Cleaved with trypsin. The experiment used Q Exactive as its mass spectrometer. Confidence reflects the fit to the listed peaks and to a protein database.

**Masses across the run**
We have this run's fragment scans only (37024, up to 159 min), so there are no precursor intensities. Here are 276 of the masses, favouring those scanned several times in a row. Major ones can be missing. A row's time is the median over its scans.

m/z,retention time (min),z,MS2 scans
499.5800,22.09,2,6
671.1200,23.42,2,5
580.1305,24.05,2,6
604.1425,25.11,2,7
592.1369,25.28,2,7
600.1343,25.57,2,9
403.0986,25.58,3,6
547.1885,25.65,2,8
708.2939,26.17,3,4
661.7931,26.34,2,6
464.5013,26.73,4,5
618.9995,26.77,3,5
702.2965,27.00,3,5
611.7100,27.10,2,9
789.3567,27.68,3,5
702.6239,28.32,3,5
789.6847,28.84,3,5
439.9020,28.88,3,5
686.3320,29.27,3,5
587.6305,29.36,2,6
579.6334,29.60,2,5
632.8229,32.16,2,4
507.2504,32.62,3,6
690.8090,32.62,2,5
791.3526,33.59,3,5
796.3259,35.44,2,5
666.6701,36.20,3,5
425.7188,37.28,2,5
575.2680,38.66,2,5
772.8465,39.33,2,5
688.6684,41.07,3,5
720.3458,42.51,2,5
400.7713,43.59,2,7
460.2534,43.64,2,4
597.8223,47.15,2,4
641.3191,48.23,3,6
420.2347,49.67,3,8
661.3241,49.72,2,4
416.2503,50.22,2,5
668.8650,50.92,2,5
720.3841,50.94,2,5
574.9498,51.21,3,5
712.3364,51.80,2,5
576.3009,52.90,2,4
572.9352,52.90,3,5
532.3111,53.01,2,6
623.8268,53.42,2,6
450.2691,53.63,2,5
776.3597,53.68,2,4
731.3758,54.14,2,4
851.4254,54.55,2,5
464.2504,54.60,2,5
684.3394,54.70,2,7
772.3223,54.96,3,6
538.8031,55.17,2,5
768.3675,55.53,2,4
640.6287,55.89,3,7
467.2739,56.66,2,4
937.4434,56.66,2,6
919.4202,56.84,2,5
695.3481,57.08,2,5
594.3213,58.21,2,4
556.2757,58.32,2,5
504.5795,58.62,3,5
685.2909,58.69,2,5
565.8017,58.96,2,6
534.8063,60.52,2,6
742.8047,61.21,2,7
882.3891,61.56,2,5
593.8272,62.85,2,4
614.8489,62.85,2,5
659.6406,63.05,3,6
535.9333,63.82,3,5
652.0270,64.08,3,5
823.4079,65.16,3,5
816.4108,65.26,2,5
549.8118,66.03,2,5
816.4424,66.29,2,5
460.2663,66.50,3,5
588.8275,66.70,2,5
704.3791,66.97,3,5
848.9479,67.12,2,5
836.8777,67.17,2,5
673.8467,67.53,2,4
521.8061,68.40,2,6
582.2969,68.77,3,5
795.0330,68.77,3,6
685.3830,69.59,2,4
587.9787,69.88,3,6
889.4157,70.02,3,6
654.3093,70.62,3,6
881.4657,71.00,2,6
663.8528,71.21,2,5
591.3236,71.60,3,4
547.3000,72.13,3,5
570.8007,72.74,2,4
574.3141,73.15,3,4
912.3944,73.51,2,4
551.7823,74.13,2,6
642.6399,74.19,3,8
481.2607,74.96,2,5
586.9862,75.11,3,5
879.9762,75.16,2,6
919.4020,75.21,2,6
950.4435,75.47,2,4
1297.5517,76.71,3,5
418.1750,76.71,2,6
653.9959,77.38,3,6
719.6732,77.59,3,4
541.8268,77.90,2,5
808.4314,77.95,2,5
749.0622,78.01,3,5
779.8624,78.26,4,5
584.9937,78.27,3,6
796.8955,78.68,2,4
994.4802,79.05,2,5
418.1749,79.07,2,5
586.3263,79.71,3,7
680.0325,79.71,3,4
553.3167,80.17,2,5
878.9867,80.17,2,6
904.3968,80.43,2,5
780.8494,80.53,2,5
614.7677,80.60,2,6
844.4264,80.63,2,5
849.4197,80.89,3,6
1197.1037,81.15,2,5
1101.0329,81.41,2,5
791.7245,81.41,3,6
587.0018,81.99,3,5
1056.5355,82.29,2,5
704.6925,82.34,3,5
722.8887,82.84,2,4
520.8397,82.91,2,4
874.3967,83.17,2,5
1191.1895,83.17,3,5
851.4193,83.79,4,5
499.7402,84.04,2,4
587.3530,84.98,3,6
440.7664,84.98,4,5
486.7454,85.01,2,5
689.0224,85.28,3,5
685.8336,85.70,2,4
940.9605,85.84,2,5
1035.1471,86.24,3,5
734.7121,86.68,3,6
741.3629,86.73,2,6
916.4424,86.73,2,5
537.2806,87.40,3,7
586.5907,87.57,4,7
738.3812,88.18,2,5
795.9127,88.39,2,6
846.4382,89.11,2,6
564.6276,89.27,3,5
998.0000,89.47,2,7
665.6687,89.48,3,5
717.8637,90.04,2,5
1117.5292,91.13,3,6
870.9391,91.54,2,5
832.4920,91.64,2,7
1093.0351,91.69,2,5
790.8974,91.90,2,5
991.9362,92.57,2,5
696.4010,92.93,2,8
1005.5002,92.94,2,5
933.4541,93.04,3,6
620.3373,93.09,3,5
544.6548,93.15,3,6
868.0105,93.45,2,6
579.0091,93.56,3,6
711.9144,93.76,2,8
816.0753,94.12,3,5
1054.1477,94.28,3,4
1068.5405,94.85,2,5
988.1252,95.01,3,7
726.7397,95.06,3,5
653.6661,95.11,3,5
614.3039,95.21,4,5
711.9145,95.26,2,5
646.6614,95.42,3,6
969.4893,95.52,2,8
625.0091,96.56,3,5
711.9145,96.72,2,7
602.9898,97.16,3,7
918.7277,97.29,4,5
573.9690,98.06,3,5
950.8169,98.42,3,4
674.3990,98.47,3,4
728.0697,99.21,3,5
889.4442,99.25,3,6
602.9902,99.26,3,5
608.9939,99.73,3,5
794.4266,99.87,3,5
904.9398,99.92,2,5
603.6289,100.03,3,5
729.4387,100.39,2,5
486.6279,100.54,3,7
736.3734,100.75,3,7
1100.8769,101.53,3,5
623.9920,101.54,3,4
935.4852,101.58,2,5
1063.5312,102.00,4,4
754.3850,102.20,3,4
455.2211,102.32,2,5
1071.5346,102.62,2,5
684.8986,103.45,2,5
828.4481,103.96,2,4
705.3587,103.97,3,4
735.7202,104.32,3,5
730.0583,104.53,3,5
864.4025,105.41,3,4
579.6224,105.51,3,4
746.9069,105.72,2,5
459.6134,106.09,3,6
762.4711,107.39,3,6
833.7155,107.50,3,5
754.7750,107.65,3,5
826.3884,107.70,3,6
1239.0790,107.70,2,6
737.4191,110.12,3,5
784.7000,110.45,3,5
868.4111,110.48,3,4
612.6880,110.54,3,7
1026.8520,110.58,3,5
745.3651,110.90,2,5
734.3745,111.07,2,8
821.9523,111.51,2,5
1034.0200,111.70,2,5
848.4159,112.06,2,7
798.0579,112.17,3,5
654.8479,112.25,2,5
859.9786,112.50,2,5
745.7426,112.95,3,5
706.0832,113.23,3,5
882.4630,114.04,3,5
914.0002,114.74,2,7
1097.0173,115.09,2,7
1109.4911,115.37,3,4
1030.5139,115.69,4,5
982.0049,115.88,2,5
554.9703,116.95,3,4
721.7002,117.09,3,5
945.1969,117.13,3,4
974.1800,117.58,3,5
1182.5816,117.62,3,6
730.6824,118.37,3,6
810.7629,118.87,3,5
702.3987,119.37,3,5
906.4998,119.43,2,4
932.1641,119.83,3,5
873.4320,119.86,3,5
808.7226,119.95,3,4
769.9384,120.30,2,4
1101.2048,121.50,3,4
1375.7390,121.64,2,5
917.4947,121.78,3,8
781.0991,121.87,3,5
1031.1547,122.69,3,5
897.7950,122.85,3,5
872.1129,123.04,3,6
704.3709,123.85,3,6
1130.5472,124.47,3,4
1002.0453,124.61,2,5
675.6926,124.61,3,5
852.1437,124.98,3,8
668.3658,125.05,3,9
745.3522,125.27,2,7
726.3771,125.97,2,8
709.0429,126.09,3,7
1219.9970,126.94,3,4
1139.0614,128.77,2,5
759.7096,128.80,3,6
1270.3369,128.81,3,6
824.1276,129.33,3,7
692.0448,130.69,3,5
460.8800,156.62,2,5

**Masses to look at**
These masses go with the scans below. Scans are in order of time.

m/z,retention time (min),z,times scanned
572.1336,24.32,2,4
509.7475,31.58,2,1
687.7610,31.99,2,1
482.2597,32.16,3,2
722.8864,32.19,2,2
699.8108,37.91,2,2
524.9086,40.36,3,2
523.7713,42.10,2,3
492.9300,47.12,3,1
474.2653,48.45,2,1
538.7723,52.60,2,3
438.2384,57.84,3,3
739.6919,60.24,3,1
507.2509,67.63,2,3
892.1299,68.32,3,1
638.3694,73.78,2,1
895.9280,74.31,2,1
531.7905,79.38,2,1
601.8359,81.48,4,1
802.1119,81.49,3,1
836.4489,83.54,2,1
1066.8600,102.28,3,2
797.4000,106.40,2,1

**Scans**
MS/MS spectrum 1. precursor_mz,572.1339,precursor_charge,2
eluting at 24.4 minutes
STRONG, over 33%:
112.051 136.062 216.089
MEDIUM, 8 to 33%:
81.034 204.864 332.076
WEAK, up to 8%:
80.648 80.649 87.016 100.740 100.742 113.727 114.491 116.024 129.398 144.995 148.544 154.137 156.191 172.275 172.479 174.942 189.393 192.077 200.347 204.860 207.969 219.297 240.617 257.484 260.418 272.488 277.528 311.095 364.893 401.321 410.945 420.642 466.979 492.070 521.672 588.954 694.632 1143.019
Assigned peaks: no assignments
Proposed peptides: no confident match

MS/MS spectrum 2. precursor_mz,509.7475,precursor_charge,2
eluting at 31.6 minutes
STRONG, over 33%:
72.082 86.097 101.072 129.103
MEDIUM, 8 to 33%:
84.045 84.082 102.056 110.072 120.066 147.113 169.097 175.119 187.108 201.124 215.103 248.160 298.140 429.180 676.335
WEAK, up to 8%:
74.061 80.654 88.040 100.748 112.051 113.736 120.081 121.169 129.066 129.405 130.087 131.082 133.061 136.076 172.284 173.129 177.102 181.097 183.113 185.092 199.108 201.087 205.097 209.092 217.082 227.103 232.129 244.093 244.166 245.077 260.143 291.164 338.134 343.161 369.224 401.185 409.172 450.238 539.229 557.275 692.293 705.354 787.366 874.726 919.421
Assigned peaks: 120.066 (y1+ +T), 248.160 (y2+ +K), 450.238 (y4+ +AM), 676.335 (y6+ +PE), 919.421 (y8+ +DQ), 215.103 (b2+ +VD), 343.161 (b3+ +Q), 102.056 (y1-H2O+), 787.366 (y7-NH3+), 187.108 (a2+), 298.140 (internal-PEA), 429.180 (internal-PEAM), 557.275 (internal-PEAMK), 72.082 (imm(V)), 74.061 (imm(T)), 84.045 (imm(E-H2O)), 84.082 (imm(K-NH3)), 88.040 (imm(D)), 101.072 (imm(Q))
Proposed peptides:
1. VDQPEAMKT (almost certain, 98%)

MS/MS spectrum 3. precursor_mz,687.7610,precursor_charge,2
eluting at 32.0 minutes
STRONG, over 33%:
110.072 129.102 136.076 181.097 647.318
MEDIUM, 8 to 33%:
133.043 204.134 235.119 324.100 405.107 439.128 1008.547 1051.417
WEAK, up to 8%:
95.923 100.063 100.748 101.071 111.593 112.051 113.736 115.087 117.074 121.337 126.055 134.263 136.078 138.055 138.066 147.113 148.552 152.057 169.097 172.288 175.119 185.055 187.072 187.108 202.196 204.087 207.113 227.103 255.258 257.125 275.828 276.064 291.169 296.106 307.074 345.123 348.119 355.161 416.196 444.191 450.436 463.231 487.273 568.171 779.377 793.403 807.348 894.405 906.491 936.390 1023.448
Assigned peaks: 147.113 (y1+ +K), 204.134 (y2+ +G), 463.231 (y4+ +C(cam)V), 647.318 (y6+ +PS), 807.348 (y7+ +C(cam)), 936.390 (y8+ +E), 1051.417 (y9+ +D), 324.100 (b2+ +YC(cam)), 439.128 (b3+ +D), 568.171 (b4+ +E), 129.102 (y1-H2O+), 187.108 (y2-NH3+), 296.106 (a2+), 345.123 (internal-C(cam)PS), 405.107 (internal-C(cam)DE), 444.191 (internal-PSC(cam)V), 133.043 (imm(C(cam))), 136.076 (imm(Y))
Proposed peptides:
1. YC(cam)DEC(cam)PSC(cam)VGK (almost certain, 99%)

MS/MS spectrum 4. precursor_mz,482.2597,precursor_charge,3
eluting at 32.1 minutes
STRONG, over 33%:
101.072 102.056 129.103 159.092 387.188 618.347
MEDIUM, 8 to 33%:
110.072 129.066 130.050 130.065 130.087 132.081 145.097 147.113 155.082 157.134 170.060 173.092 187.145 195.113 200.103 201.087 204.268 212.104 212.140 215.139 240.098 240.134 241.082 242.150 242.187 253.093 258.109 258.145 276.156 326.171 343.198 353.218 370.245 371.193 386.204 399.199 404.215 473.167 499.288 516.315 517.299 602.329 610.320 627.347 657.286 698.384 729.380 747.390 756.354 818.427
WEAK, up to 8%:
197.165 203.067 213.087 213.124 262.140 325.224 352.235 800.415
Assigned peaks: 147.113 (y1+ +K), 276.156 (y2+ +E), 404.215 (y3+ +Q), 517.299 (y4+ +L), 618.347 (y5+ +T), 747.390 (y6+ +E), 818.427 (y7+ +A), 242.187 (b2+ +KL), 370.245 (b3+ +Q), 499.288 (b4+ +E), 627.347 (b5+ +Q), 698.384 (b6+ +A), 129.103 (y1-H2O+), 130.087 (y1-NH3+), 258.145 (y2-H2O+), 386.204 (y3-H2O+), 387.188 (y3-NH3+), 729.380 (y6-H2O+), 800.415 (y7-H2O+), 352.235 (b3-H2O+), 353.218 (b3-NH3+), 610.320 (b5-NH3+), 343.198 (internal-TLQ), 371.193 (internal-LQE), 101.072 (imm(Q)), 102.056 (imm(E))
Proposed peptides:
1. KLQEQAETLQEK (almost certain, 99%)

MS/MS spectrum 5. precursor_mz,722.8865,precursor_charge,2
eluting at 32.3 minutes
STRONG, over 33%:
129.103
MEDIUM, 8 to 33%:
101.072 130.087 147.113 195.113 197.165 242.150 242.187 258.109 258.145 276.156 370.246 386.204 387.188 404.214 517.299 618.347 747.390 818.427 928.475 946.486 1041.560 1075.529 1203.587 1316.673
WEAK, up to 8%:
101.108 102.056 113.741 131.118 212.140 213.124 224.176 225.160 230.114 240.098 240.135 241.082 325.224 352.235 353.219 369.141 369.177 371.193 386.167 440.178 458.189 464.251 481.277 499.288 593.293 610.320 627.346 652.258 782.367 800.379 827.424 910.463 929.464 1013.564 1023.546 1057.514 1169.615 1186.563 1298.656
Same neutral mass as scan 4, in a different charge state and at about the same time. The peaks in common include that scan's b5+, y1+, y2+, y3+, y4+, y5+, y6+ and y7+.
Assigned peaks: 147.113 (y1+ +K), 276.156 (y2+ +E), 404.214 (y3+ +Q), 517.299 (y4+ +L), 618.347 (y5+ +T), 747.390 (y6+ +E), 818.427 (y7+ +A), 946.486 (y8+ +Q), 1075.529 (y9+ +E), 1203.587 (y10+ +Q), 1316.673 (y11+ +L), 242.187 (b2+ +KL), 370.246 (b3+ +Q), 499.288 (b4+ +E), 627.346 (b5+ +Q), 827.424 (b7+ +AE), 928.475 (b8+ +T), 1041.560 (b9+ +L), 1169.615 (b10+ +Q), 1298.656 (b11+ +E), 129.103 (y1-H2O+), 130.087 (y1-NH3+), 258.145 (y2-H2O+), 386.204 (y3-H2O+), 387.188 (y3-NH3+), 929.464 (y8-NH3+), 1057.514 (y9-H2O+), 1186.563 (y10-NH3+), 593.293 (y10-H2O++), 224.176 (b2-H2O+), 225.160 (b2-NH3+), 352.235 (b3-H2O+), 353.219 (b3-NH3+), 481.277 (b4-H2O+), 610.320 (b5-NH3+), 910.463 (b8-H2O+), 1023.546 (b9-H2O+), 101.108 (a1+), 1013.564 (a9+), 230.114 (internal-QE-CO), 240.098 (internal-QE-H2O), 242.150 (internal-LQ), 258.109 (internal-QE), 371.193 (internal-LQE), 386.167 (internal-QEQ), 458.189 (internal-EQAE), 101.072 (imm(Q)), 102.056 (imm(E))
Proposed peptides:
1. KLQEQAETLQEK (almost certain, 99%)

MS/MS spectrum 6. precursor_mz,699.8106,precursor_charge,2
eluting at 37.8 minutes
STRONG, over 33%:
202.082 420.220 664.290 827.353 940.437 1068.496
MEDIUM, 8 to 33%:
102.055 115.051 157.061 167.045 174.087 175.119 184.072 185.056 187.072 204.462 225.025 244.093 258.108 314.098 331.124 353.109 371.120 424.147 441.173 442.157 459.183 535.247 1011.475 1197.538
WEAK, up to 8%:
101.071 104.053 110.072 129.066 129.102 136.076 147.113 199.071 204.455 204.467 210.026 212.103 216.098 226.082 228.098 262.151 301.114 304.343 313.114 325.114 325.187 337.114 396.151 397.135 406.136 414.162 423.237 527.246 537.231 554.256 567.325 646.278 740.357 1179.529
Assigned peaks: 175.119 (y1+ +R), 262.151 (y2+ +S), 420.220 (y4+ +GT), 535.247 (y5+ +D), 664.290 (y6+ +E), 827.353 (y7+ +Y), 940.437 (y8+ +L), 1011.475 (y9+ +A), 1068.496 (y10+ +G), 1197.538 (y11+ +E), 202.082 (b2+ +SN), 331.124 (b3+ +E), 459.183 (b5+ +GA), 646.278 (y6-H2O+), 1179.529 (y11-H2O+), 184.072 (b2-H2O+), 185.056 (b2-NH3+), 313.114 (b3-H2O+), 314.098 (b3-NH3+), 371.120 (b4-NH3+), 441.173 (b5-H2O+), 442.157 (b5-NH3+), 554.256 (b6-H2O+), 174.087 (a2+), 101.071 (internal-GA-CO), 129.066 (internal-GA), 187.072 (internal-EG), 216.098 (internal-NE-CO), 226.082 (internal-NE-H2O), 244.093 (internal-NE), 258.108 (internal-EGA), 301.114 (internal-NEG), 102.055 (imm(E)), 136.076 (imm(Y))
Proposed peptides:
1. SNEGALYEDGTSR (almost certain, 99%)

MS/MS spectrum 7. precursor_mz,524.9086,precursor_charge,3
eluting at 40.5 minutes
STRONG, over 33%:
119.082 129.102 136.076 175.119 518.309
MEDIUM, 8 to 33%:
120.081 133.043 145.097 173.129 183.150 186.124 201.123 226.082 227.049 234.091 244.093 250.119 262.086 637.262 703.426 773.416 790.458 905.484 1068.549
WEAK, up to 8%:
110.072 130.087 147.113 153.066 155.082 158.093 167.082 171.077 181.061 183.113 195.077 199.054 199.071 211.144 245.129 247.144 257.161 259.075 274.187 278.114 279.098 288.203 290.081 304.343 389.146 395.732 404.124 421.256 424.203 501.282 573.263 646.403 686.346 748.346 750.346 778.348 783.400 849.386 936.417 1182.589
Assigned peaks: 175.119 (y1+ +R), 274.187 (y2+ +V), 421.256 (y3+ +F), 518.309 (y4+ +P), 646.403 (y5+ +K), 703.426 (y6+ +G), 790.458 (y7+ +S), 395.732 (y7++), 905.484 (y8+ +D), 1068.549 (y9+ +Y), 1182.589 (y10+ +N), 262.086 (b2+ +TC(cam)), 158.093 (y1-NH3+), 257.161 (y2-NH3+), 501.282 (y4-NH3+), 234.091 (a2+), 186.124 (internal-GK), 226.082 (internal-EN-H2O), 244.093 (internal-EN), 245.129 (internal-PF), 247.144 (internal-FV), 250.119 (internal-NY-CO), 278.114 (internal-NY), 279.098 (internal-YD), 290.081 (internal-C(cam)E), 404.124 (internal-C(cam)EN), 120.081 (imm(F)), 133.043 (imm(C(cam))), 136.076 (imm(Y))
Proposed peptides:
1. TC(cam)ENYDSGKPFVR (almost certain, 99%)

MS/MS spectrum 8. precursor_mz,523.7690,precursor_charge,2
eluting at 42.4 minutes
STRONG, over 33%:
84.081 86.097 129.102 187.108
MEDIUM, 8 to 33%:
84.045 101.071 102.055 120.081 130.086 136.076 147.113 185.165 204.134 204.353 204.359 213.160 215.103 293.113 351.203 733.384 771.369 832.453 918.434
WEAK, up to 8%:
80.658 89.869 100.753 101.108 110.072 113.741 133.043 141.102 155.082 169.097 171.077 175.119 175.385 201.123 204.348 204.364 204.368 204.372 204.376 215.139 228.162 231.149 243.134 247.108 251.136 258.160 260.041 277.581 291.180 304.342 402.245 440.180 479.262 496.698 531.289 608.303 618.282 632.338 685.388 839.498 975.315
Assigned peaks: 147.113 (y1+ +K), 204.134 (y2+ +G), 351.203 (y3+ +F), 479.262 (y4+ +Q), 608.303 (y5+ +E), 771.369 (y6+ +Y), 918.434 (y7+ +F), 129.102 (y1-H2O+), 130.086 (y1-NH3+), 187.108 (y2-NH3+), 258.160 (b2-H2O+), 101.108 (a1+), 440.180 (internal-FYE), 84.045 (imm(E-H2O)), 84.081 (imm(K-NH3)), 101.071 (imm(Q)), 102.055 (imm(E)), 120.081 (imm(F)), 136.076 (imm(Y))
Proposed peptides:
1. KFYEQFGK (almost certain, 99%)
Apparently also in the isolation window: DVVTTEGGLR, 2+, precursor 523.78. Ions: 175.119 (y1+), 215.103 (b2+), 402.245 (y4+), 531.289 (y5+), 632.338 (y6+), 733.384 (y7+), 832.453 (y8+)

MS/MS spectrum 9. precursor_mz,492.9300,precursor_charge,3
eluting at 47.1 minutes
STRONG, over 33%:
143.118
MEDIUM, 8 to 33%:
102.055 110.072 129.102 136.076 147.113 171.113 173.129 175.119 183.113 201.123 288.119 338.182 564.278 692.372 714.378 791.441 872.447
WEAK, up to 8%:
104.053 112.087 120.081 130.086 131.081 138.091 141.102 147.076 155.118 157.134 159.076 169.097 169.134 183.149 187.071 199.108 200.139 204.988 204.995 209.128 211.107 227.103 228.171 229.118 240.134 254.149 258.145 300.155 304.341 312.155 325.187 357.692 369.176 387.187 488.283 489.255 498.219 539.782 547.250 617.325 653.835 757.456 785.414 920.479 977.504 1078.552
Assigned peaks: 175.119 (y1+ +R), 338.182 (y2+ +Y), 564.278 (y4+ +PE), 692.372 (y5+ +K), 791.441 (y6+ +V), 920.479 (y7+ +E), 977.504 (y8+ +G), 489.255 (y8++), 1078.552 (y9+ +T), 539.782 (y9++), 653.835 (y11++ +EV), 171.113 (b2+ +GI), 300.155 (b3+ +E), 547.250 (y4-NH3+), 143.118 (a2+), 131.081 (internal-TG-CO), 159.076 (internal-TG), 173.129 (internal-VT-CO), 183.113 (internal-VT-H2O), 187.071 (internal-GE), 199.108 (internal-PE-CO), 201.123 (internal-VT), 211.107 (internal-EV-H2O), 227.103 (internal-PE), 228.171 (internal-VK), 229.118 (internal-EV), 240.134 (internal-VTG-H2O), 258.145 (internal-VTG), 288.119 (internal-TGE), 387.187 (internal-EVTG), 102.055 (imm(E)), 112.087 (imm(R-NH3)), 136.076 (imm(Y))
Proposed peptides:
1. GIEVTGEVKPEYR (almost certain, 99%)

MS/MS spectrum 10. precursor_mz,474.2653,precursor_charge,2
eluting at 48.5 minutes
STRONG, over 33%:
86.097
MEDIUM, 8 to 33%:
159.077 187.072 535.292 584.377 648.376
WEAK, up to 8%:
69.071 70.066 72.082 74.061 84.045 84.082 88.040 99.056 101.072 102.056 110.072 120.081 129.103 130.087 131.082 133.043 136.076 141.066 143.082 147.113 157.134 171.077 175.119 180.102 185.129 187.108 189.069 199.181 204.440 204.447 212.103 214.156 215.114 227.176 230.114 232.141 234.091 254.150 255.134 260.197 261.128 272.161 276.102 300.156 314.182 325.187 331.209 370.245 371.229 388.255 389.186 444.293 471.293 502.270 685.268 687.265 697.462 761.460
Assigned peaks: 147.113 (y1+ +K), 260.197 (y2+ +I), 388.255 (y3+ +Q), 535.292 (y4+ +M(ox)), 648.376 (y5+ +I), 761.460 (y6+ +I), 187.072 (b2+ +DA), 300.156 (b3+ +I), 129.103 (y1-H2O+), 130.087 (y1-NH3+), 370.245 (y3-H2O+), 371.229 (y3-NH3+), 471.293 (y4-CH4SO+), 584.377 (y5-CH4SO+), 697.462 (y6-CH4SO+), 88.040 (a1+), 159.077 (a2+), 272.161 (a3+), 157.134 (internal-AI-CO), 185.129 (internal-AI), 199.181 (internal-II-CO), 227.176 (internal-II), 261.128 (internal-IM(ox)), 276.102 (internal-M(ox)Q), 389.186 (internal-IM(ox)Q), 502.270 (internal-IIM(ox)Q), 84.045 (imm(Q-NH3)), 84.082 (imm(K-NH3)), 86.097 (imm(L/I)), 101.072 (imm(Q))
Proposed peptides:
1. DAIIM(ox)QIK (almost certain, 99%)

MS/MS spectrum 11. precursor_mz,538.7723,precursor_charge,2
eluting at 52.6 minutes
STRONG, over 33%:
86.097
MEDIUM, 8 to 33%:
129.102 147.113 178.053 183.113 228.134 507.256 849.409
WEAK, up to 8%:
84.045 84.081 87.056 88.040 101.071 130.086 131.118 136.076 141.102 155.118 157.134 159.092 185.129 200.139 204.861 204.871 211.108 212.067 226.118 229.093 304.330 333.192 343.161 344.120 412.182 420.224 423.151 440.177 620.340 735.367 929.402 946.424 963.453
Assigned peaks: 147.113 (y1+ +K), 333.192 (y2+ +W), 420.224 (y3+ +S), 507.256 (y4+ +S), 620.340 (y5+ +L), 735.367 (y6+ +D), 849.409 (y7+ +N), 963.453 (y8+ +N), 228.134 (b2+ +LN), 129.102 (y1-H2O+), 130.086 (y1-NH3+), 946.424 (y8-NH3+), 211.108 (b2-NH3+), 440.177 (b4-NH3+), 200.139 (a2+), 229.093 (internal-NN), 343.161 (internal-NDL), 344.120 (internal-NND), 84.081 (imm(K-NH3)), 86.097 (imm(L/I)), 87.056 (imm(N)), 88.040 (imm(D)), 159.092 (imm(W))
Proposed peptides:
1. LNNDLSSWK (almost certain, 99%)

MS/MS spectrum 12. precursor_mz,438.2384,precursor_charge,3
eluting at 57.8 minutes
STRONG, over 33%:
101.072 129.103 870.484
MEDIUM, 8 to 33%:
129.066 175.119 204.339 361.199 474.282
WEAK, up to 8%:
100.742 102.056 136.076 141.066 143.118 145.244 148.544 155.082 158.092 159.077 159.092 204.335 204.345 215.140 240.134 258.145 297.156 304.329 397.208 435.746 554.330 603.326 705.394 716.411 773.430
Assigned peaks: 175.119 (y1+ +R), 361.199 (y2+ +W), 474.282 (y3+ +I), 603.326 (y4+ +E), 716.411 (y5+ +L), 773.430 (y6+ +G), 870.484 (y7+ +P), 435.746 (y7++), 129.066 (b2+ +GA), 101.072 (a2+), 158.092 (a3+), 155.082 (internal-PG), 240.134 (internal-EK-H2O), 258.145 (internal-EK), 397.208 (internal-PGLE), 102.056 (imm(E)), 159.092 (imm(W))
Proposed peptides:
1. GAGEKPGLEIWR (almost certain, 99%)

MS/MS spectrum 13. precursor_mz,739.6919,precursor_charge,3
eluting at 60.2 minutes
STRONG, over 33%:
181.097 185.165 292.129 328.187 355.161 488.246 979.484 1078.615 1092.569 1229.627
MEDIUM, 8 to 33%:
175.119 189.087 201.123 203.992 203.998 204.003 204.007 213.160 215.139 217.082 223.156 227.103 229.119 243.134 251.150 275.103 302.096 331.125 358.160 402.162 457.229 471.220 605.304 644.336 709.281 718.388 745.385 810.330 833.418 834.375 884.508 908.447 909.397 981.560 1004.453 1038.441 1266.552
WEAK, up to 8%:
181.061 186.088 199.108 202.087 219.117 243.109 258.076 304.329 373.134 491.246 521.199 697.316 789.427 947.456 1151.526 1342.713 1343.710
Assigned peaks: 175.119 (y1+ +R), 488.246 (y4+ +PSE), 644.336 (y6+ +GV), 745.385 (y7+ +T), 908.447 (y8+ +Y), 979.484 (y9+ +A), 1092.569 (y10+ +I), 1229.627 (y11+ +H), 1342.713 (y12+ +I), 292.129 (b2+ +YQ), 521.199 (b4+ +ND), 471.220 (y4-NH3+), 275.103 (b2-NH3+), 355.161 (internal-PEQ), 605.304 (internal-PEQIH), 718.388 (internal-PEQIHI), 1343.710 (y12+ isotope)
Proposed peptides:
1. YQNDPEQIHIAYTGVPSER (almost certain, 99%)

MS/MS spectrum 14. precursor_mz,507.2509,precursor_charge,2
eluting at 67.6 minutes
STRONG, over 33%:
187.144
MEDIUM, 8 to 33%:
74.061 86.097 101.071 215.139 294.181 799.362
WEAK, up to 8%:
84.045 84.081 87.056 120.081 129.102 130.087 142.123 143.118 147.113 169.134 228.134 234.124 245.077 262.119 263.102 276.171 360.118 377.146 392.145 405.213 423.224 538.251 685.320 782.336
Assigned peaks: 147.113 (y1+ +K), 294.181 (y2+ +F), 423.224 (y3+ +E), 538.251 (y4+ +D), 685.320 (y5+ +F), 799.362 (y6+ +N), 215.139 (b2+ +TL), 129.102 (y1-H2O+), 130.087 (y1-NH3+), 276.171 (y2-H2O+), 405.213 (y3-H2O+), 782.336 (y6-NH3+), 74.061 (a1+), 187.144 (a2+), 228.134 (internal-LN), 234.124 (internal-NF-CO), 245.077 (internal-DE), 262.119 (internal-NF), 263.102 (internal-FD), 377.146 (internal-NFD), 392.145 (internal-FDE), 84.045 (imm(E-H2O)), 84.081 (imm(K-NH3)), 86.097 (imm(L/I)), 87.056 (imm(N)), 120.081 (imm(F))
Proposed peptides:
1. TLNFDEFK (almost certain, 99%)

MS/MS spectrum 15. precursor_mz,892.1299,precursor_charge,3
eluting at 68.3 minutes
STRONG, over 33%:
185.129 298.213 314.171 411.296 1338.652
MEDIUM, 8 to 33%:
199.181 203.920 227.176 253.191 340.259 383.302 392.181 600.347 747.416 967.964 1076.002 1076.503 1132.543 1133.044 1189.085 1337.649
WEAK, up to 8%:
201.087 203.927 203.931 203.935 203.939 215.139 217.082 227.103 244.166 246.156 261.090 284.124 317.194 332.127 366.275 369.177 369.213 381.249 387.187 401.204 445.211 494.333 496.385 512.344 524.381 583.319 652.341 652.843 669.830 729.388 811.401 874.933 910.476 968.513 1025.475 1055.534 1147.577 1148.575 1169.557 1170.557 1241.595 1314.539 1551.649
Assigned peaks: 246.156 (y2+ +AR), 317.194 (y3+ +A), 600.347 (y6+ +PSV), 729.388 (y7+ +E), 1147.577 (y11+), 652.341 (y12++ +R), 874.933 (y16++), 967.964 (y18++ +GE), 1025.475 (y19++ +D), 1076.002 (y20++ +T), 1132.543 (y21++ +I), 1189.085 (y22++ +L), 185.129 (b2+ +IA), 298.213 (b3+ +I), 411.296 (b4+ +L), 524.381 (b5+ +I), 583.319 (y6-NH3+), 383.302 (a4+), 496.385 (a5+), 199.181 (internal-IL-CO), 215.139 (internal-IT), 217.082 (internal-TD), 227.103 (internal-EP), 227.176 (internal-IL), 340.259 (internal-ILI), 387.187 (internal-ITDG), 652.843 (y12++ isotope), 1076.503 (y20++ isotope), 1133.044 (y21++ isotope), 1148.575 (y11+ isotope)
Proposed peptides:
1. IAILITDGEQTTDRGPYTEPSVAAR (almost certain, 99%)

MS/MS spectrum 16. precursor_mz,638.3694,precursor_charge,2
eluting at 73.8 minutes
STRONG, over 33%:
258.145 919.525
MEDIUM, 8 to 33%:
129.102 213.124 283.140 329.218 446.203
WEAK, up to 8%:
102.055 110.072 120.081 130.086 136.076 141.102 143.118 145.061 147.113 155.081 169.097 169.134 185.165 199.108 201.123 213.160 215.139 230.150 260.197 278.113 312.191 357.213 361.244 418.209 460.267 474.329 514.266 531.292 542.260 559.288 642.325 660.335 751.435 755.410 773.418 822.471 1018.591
Assigned peaks: 147.113 (y1+ +K), 260.197 (y2+ +L), 361.244 (y3+ +T), 474.329 (y4+ +I), 751.435 (y6+ +NY), 822.471 (y7+ +A), 919.525 (y8+ +P), 460.267 (y8++), 1018.591 (y9+ +V), 145.061 (b2+ +SG), 258.145 (b3+ +L), 357.213 (b4+ +V), 129.102 (y1-H2O+), 130.086 (y1-NH3+), 230.150 (a3+), 329.218 (a4+), 141.102 (internal-PA-CO), 169.097 (internal-PA), 185.165 (internal-LV-CO), 213.160 (internal-LV), 215.139 (internal-IT), 278.113 (internal-NY), 283.140 (internal-PAN), 446.203 (internal-PANY), 559.288 (internal-PANYI), 660.335 (internal-PANYIT), 136.076 (imm(Y))
Proposed peptides:
1. SGLVPANYITLK (almost certain, 99%)

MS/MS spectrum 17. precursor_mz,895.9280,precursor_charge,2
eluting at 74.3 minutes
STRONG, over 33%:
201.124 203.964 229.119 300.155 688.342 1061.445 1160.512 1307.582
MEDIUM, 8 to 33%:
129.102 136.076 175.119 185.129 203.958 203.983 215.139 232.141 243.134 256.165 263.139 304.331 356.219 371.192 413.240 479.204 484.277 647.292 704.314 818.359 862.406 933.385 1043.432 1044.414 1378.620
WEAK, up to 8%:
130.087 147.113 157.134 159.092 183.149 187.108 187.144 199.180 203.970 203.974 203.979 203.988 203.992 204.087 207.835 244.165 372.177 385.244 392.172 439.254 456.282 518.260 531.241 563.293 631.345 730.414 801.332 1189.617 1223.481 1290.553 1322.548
Assigned peaks: 175.119 (y1+ +R), 232.141 (y2+ +G), 392.172 (y3+ +C(cam)), 479.204 (y4+ +S), 647.292 (y6+ +PA), 704.314 (y7+ +G), 818.359 (y8+ +N), 933.385 (y9+ +D), 1061.445 (y10+ +Q), 1160.512 (y11+ +V), 1307.582 (y12+ +F), 1378.620 (y13+ +A), 229.119 (b2+ +DI), 300.155 (b3+ +A), 413.240 (b4+ +L), 484.277 (b5+ +A), 631.345 (b6+ +F), 730.414 (b7+ +V), 801.332 (y8-NH3+), 1043.432 (y10-H2O+), 1044.414 (y10-NH3+), 1290.553 (y12-NH3+), 201.124 (a2+), 385.244 (a4+), 456.282 (a5+), 157.134 (internal-IA-CO), 185.129 (internal-IA), 256.165 (internal-ALA)
Proposed peptides:
1. DIALAFVQDNGPASC(cam)GR (more likely than not, 75%)

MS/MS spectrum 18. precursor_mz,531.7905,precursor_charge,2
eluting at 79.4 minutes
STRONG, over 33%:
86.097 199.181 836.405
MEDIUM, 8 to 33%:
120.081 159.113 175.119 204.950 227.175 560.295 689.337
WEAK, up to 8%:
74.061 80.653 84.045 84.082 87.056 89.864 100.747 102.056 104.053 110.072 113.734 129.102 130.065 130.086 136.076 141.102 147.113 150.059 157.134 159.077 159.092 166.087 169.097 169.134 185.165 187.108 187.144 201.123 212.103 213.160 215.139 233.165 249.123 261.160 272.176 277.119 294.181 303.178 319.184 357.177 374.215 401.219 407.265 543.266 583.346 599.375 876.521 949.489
Assigned peaks: 175.119 (y1+ +R), 303.178 (y2+ +Q), 374.215 (y3+ +A), 560.295 (y4+ +W), 689.337 (y5+ +E), 836.405 (y6+ +F), 949.489 (y7+ +L), 227.175 (b2+ +LL), 543.266 (y4-NH3+), 199.181 (a2+), 233.165 (internal-LF-CO), 249.123 (internal-FE-CO), 261.160 (internal-LF), 277.119 (internal-FE), 84.045 (imm(E-H2O)), 86.097 (imm(L/I)), 102.056 (imm(E)), 120.081 (imm(F)), 159.092 (imm(W))
Proposed peptides:
1. LLFEWAQR (almost certain, 99%)

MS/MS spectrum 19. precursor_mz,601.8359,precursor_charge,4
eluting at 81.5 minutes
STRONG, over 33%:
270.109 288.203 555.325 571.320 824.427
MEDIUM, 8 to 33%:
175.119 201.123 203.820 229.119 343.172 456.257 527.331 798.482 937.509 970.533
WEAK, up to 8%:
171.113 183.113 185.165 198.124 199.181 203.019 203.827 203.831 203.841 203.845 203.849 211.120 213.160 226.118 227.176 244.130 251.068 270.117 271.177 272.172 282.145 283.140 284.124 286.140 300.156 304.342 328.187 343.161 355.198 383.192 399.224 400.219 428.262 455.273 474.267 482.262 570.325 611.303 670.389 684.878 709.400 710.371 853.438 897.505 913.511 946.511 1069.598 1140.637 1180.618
Assigned peaks: 175.119 (y1+ +R), 288.203 (y2+ +I), 474.267 (y4+ +AD), 571.320 (y5+ +P), 670.389 (y6+ +V), 798.482 (y7+ +K), 913.511 (y8+ +D), 970.533 (y9+ +G), 1069.598 (y10+ +V), 1140.637 (y11+ +A), 684.878 (y13++ +EV), 343.172 (b3+ +ARD), 456.257 (b4+ +L), 555.325 (b5+ +V), 709.400 (b7+ +PG), 824.427 (b8+ +D), 937.509 (b9+ +I), 271.177 (y2-NH3+), 211.120 (b2-NH3+), 428.262 (a4+), 527.331 (a5+), 171.113 (internal-VA), 185.165 (internal-LV-CO), 201.123 (internal-DL-CO), 213.160 (internal-LV), 229.119 (internal-DL), 244.130 (internal-DK), 270.109 (internal-PGD), 282.145 (internal-EVA-H2O), 284.124 (internal-PAD), 286.140 (internal-GDI), 300.156 (internal-EVA), 328.187 (internal-DLV), 343.161 (internal-AVGD), 383.192 (internal-PGDI), 399.224 (internal-VEVA), 400.219 (internal-VGDK), 482.262 (internal-PGDIV), 611.303 (internal-PGDIVE)
Proposed peptides:
1. ARDLVPGDIVEVAVGDKVPADIR (almost certain, 99%)

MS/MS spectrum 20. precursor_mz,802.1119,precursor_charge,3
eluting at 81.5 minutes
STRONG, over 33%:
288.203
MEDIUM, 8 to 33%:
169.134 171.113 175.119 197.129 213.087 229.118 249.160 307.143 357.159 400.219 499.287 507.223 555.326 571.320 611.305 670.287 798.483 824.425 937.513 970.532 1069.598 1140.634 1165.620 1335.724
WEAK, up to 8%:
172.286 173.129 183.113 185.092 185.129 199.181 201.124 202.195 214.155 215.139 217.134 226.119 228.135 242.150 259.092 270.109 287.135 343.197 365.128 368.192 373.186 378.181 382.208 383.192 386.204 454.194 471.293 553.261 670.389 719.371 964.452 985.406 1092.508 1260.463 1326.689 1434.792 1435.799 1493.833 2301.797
Same neutral mass as scan 19, in a different charge state and at about the same time. Shared peaks include scan 19's y1+, y2+, y5+, y6+, y7+, y9+, y10+ and y11+.
Assigned peaks: 175.119 (y1+ +R), 288.203 (y2+ +I), 571.320 (y5+ +PAD), 670.389 (y6+ +V), 798.483 (y7+ +K), 970.532 (y9+ +GD), 1069.598 (y10+ +V), 1140.634 (y11+ +A), 555.326 (b5+), 824.425 (b8+ +PGD), 937.513 (b9+ +I), 1165.620 (b11+ +VE), 1335.724 (b13+ +VA), 1434.792 (b14+ +V), 386.204 (y3-NH3+), 169.134 (internal-VP-CO), 171.113 (internal-VA), 197.129 (internal-VP), 201.124 (internal-DL-CO), 228.135 (internal-AVG), 229.118 (internal-DL), 270.109 (internal-PGD), 343.197 (internal-DKV), 383.192 (internal-PGDI), 400.219 (internal-VGDK), 611.305 (internal-PGDIVE), 1435.799 (b14+ isotope)
Proposed peptides:
1. ARDLVPGDIVEVAVGDKVPADIR (almost certain, 99%)

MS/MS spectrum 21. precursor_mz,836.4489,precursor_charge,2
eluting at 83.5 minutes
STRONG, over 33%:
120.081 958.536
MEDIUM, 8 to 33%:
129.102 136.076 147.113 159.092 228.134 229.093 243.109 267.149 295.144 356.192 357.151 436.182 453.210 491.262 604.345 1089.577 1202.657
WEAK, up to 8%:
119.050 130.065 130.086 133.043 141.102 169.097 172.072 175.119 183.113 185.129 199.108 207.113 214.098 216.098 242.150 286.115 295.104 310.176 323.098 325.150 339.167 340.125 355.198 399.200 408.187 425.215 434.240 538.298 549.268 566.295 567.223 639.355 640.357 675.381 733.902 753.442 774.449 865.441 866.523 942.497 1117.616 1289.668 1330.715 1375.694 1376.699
Assigned peaks: 147.113 (y1+ +K), 434.240 (y3+ +TW), 491.262 (y4+ +G), 604.345 (y5+ +L), 675.381 (y6+ +A), 774.449 (y7+ +V), 958.536 (y9+ +PS), 1089.577 (y10+ +M), 1202.657 (y11+ +L), 1330.715 (y13+ +GA), 228.134 (b2+ +LN), 399.200 (b4+ +NG), 129.102 (y1-H2O+), 130.086 (y1-NH3+), 325.150 (b3-NH3+), 453.210 (b5-NH3+), 566.295 (b6-NH3+), 242.150 (internal-GAL), 243.109 (internal-NGA), 286.115 (internal-NNG), 355.198 (internal-PSVA), 356.192 (internal-NGAL), 357.151 (internal-NNGA), 159.092 (imm(W))
Proposed peptides:
1. LNNGALMPSVALGTWK (almost certain, 99%)

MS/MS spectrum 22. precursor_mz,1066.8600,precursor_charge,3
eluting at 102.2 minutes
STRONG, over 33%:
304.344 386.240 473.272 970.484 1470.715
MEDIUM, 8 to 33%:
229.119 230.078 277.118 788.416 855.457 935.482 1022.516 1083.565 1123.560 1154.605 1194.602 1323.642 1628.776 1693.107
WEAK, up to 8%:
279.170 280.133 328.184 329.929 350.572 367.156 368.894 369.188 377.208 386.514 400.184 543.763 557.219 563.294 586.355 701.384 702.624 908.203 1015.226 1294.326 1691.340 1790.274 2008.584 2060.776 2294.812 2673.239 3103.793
Assigned peaks: 386.240 (y4+), 473.272 (y5+ +S), 586.355 (y6+ +L), 701.384 (y7+ +D), 788.416 (y8+ +S), 935.482 (y9+ +F), 1022.516 (y10+ +S), 1123.560 (y11+ +T), 1194.602 (y12+ +A), 1323.642 (y13+ +E), 1470.715 (y14+ +F), 229.119 (internal-DI), 230.078 (internal-ND), 277.118 (internal-FE), 400.184 (internal-ADNV)
Proposed peptides:
1. VDREQLNDIASSADNVFEATSFSDLSPAAK isolated at M+1 (highly likely, 85%)

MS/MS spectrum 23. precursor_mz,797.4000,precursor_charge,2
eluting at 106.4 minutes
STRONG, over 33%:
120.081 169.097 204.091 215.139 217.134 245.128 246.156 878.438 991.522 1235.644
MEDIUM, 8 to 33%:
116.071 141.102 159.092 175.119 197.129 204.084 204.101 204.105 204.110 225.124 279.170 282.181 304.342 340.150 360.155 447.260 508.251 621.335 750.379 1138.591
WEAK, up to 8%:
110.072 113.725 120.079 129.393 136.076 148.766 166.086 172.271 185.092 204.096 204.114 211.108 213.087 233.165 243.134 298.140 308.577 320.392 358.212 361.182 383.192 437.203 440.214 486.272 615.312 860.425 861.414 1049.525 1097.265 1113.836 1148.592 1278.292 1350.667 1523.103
Assigned peaks: no assignments
Proposed peptides: no confident match

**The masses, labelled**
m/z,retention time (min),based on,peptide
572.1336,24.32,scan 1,unknown
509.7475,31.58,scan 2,VDQPEAMKT
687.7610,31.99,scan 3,YC(cam)DEC(cam)PSC(cam)VGK
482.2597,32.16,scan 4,KLQEQAETLQEK
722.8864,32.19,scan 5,KLQEQAETLQEK
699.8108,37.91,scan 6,SNEGALYEDGTSR
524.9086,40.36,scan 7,TC(cam)ENYDSGKPFVR
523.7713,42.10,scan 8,KFYEQFGK
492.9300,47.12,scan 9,GIEVTGEVKPEYR
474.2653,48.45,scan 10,DAIIM(ox)QIK
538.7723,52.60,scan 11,LNNDLSSWK
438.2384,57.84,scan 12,GAGEKPGLEIWR
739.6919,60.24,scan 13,YQNDPEQIHIAYTGVPSER
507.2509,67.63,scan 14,TLNFDEFK
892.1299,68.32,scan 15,IAILITDGEQTTDRGPYTEPSVAAR
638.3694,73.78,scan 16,SGLVPANYITLK
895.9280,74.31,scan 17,DIALAFVQDNGPASC(cam)GR (uncertain)
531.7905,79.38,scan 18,LLFEWAQR
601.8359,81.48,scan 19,ARDLVPGDIVEVAVGDKVPADIR
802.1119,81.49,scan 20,ARDLVPGDIVEVAVGDKVPADIR
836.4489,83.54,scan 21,LNNGALMPSVALGTWK
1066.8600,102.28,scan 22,VDREQLNDIASSADNVFEATSFSDLSPAAK isolated at M+1
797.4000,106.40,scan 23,unknown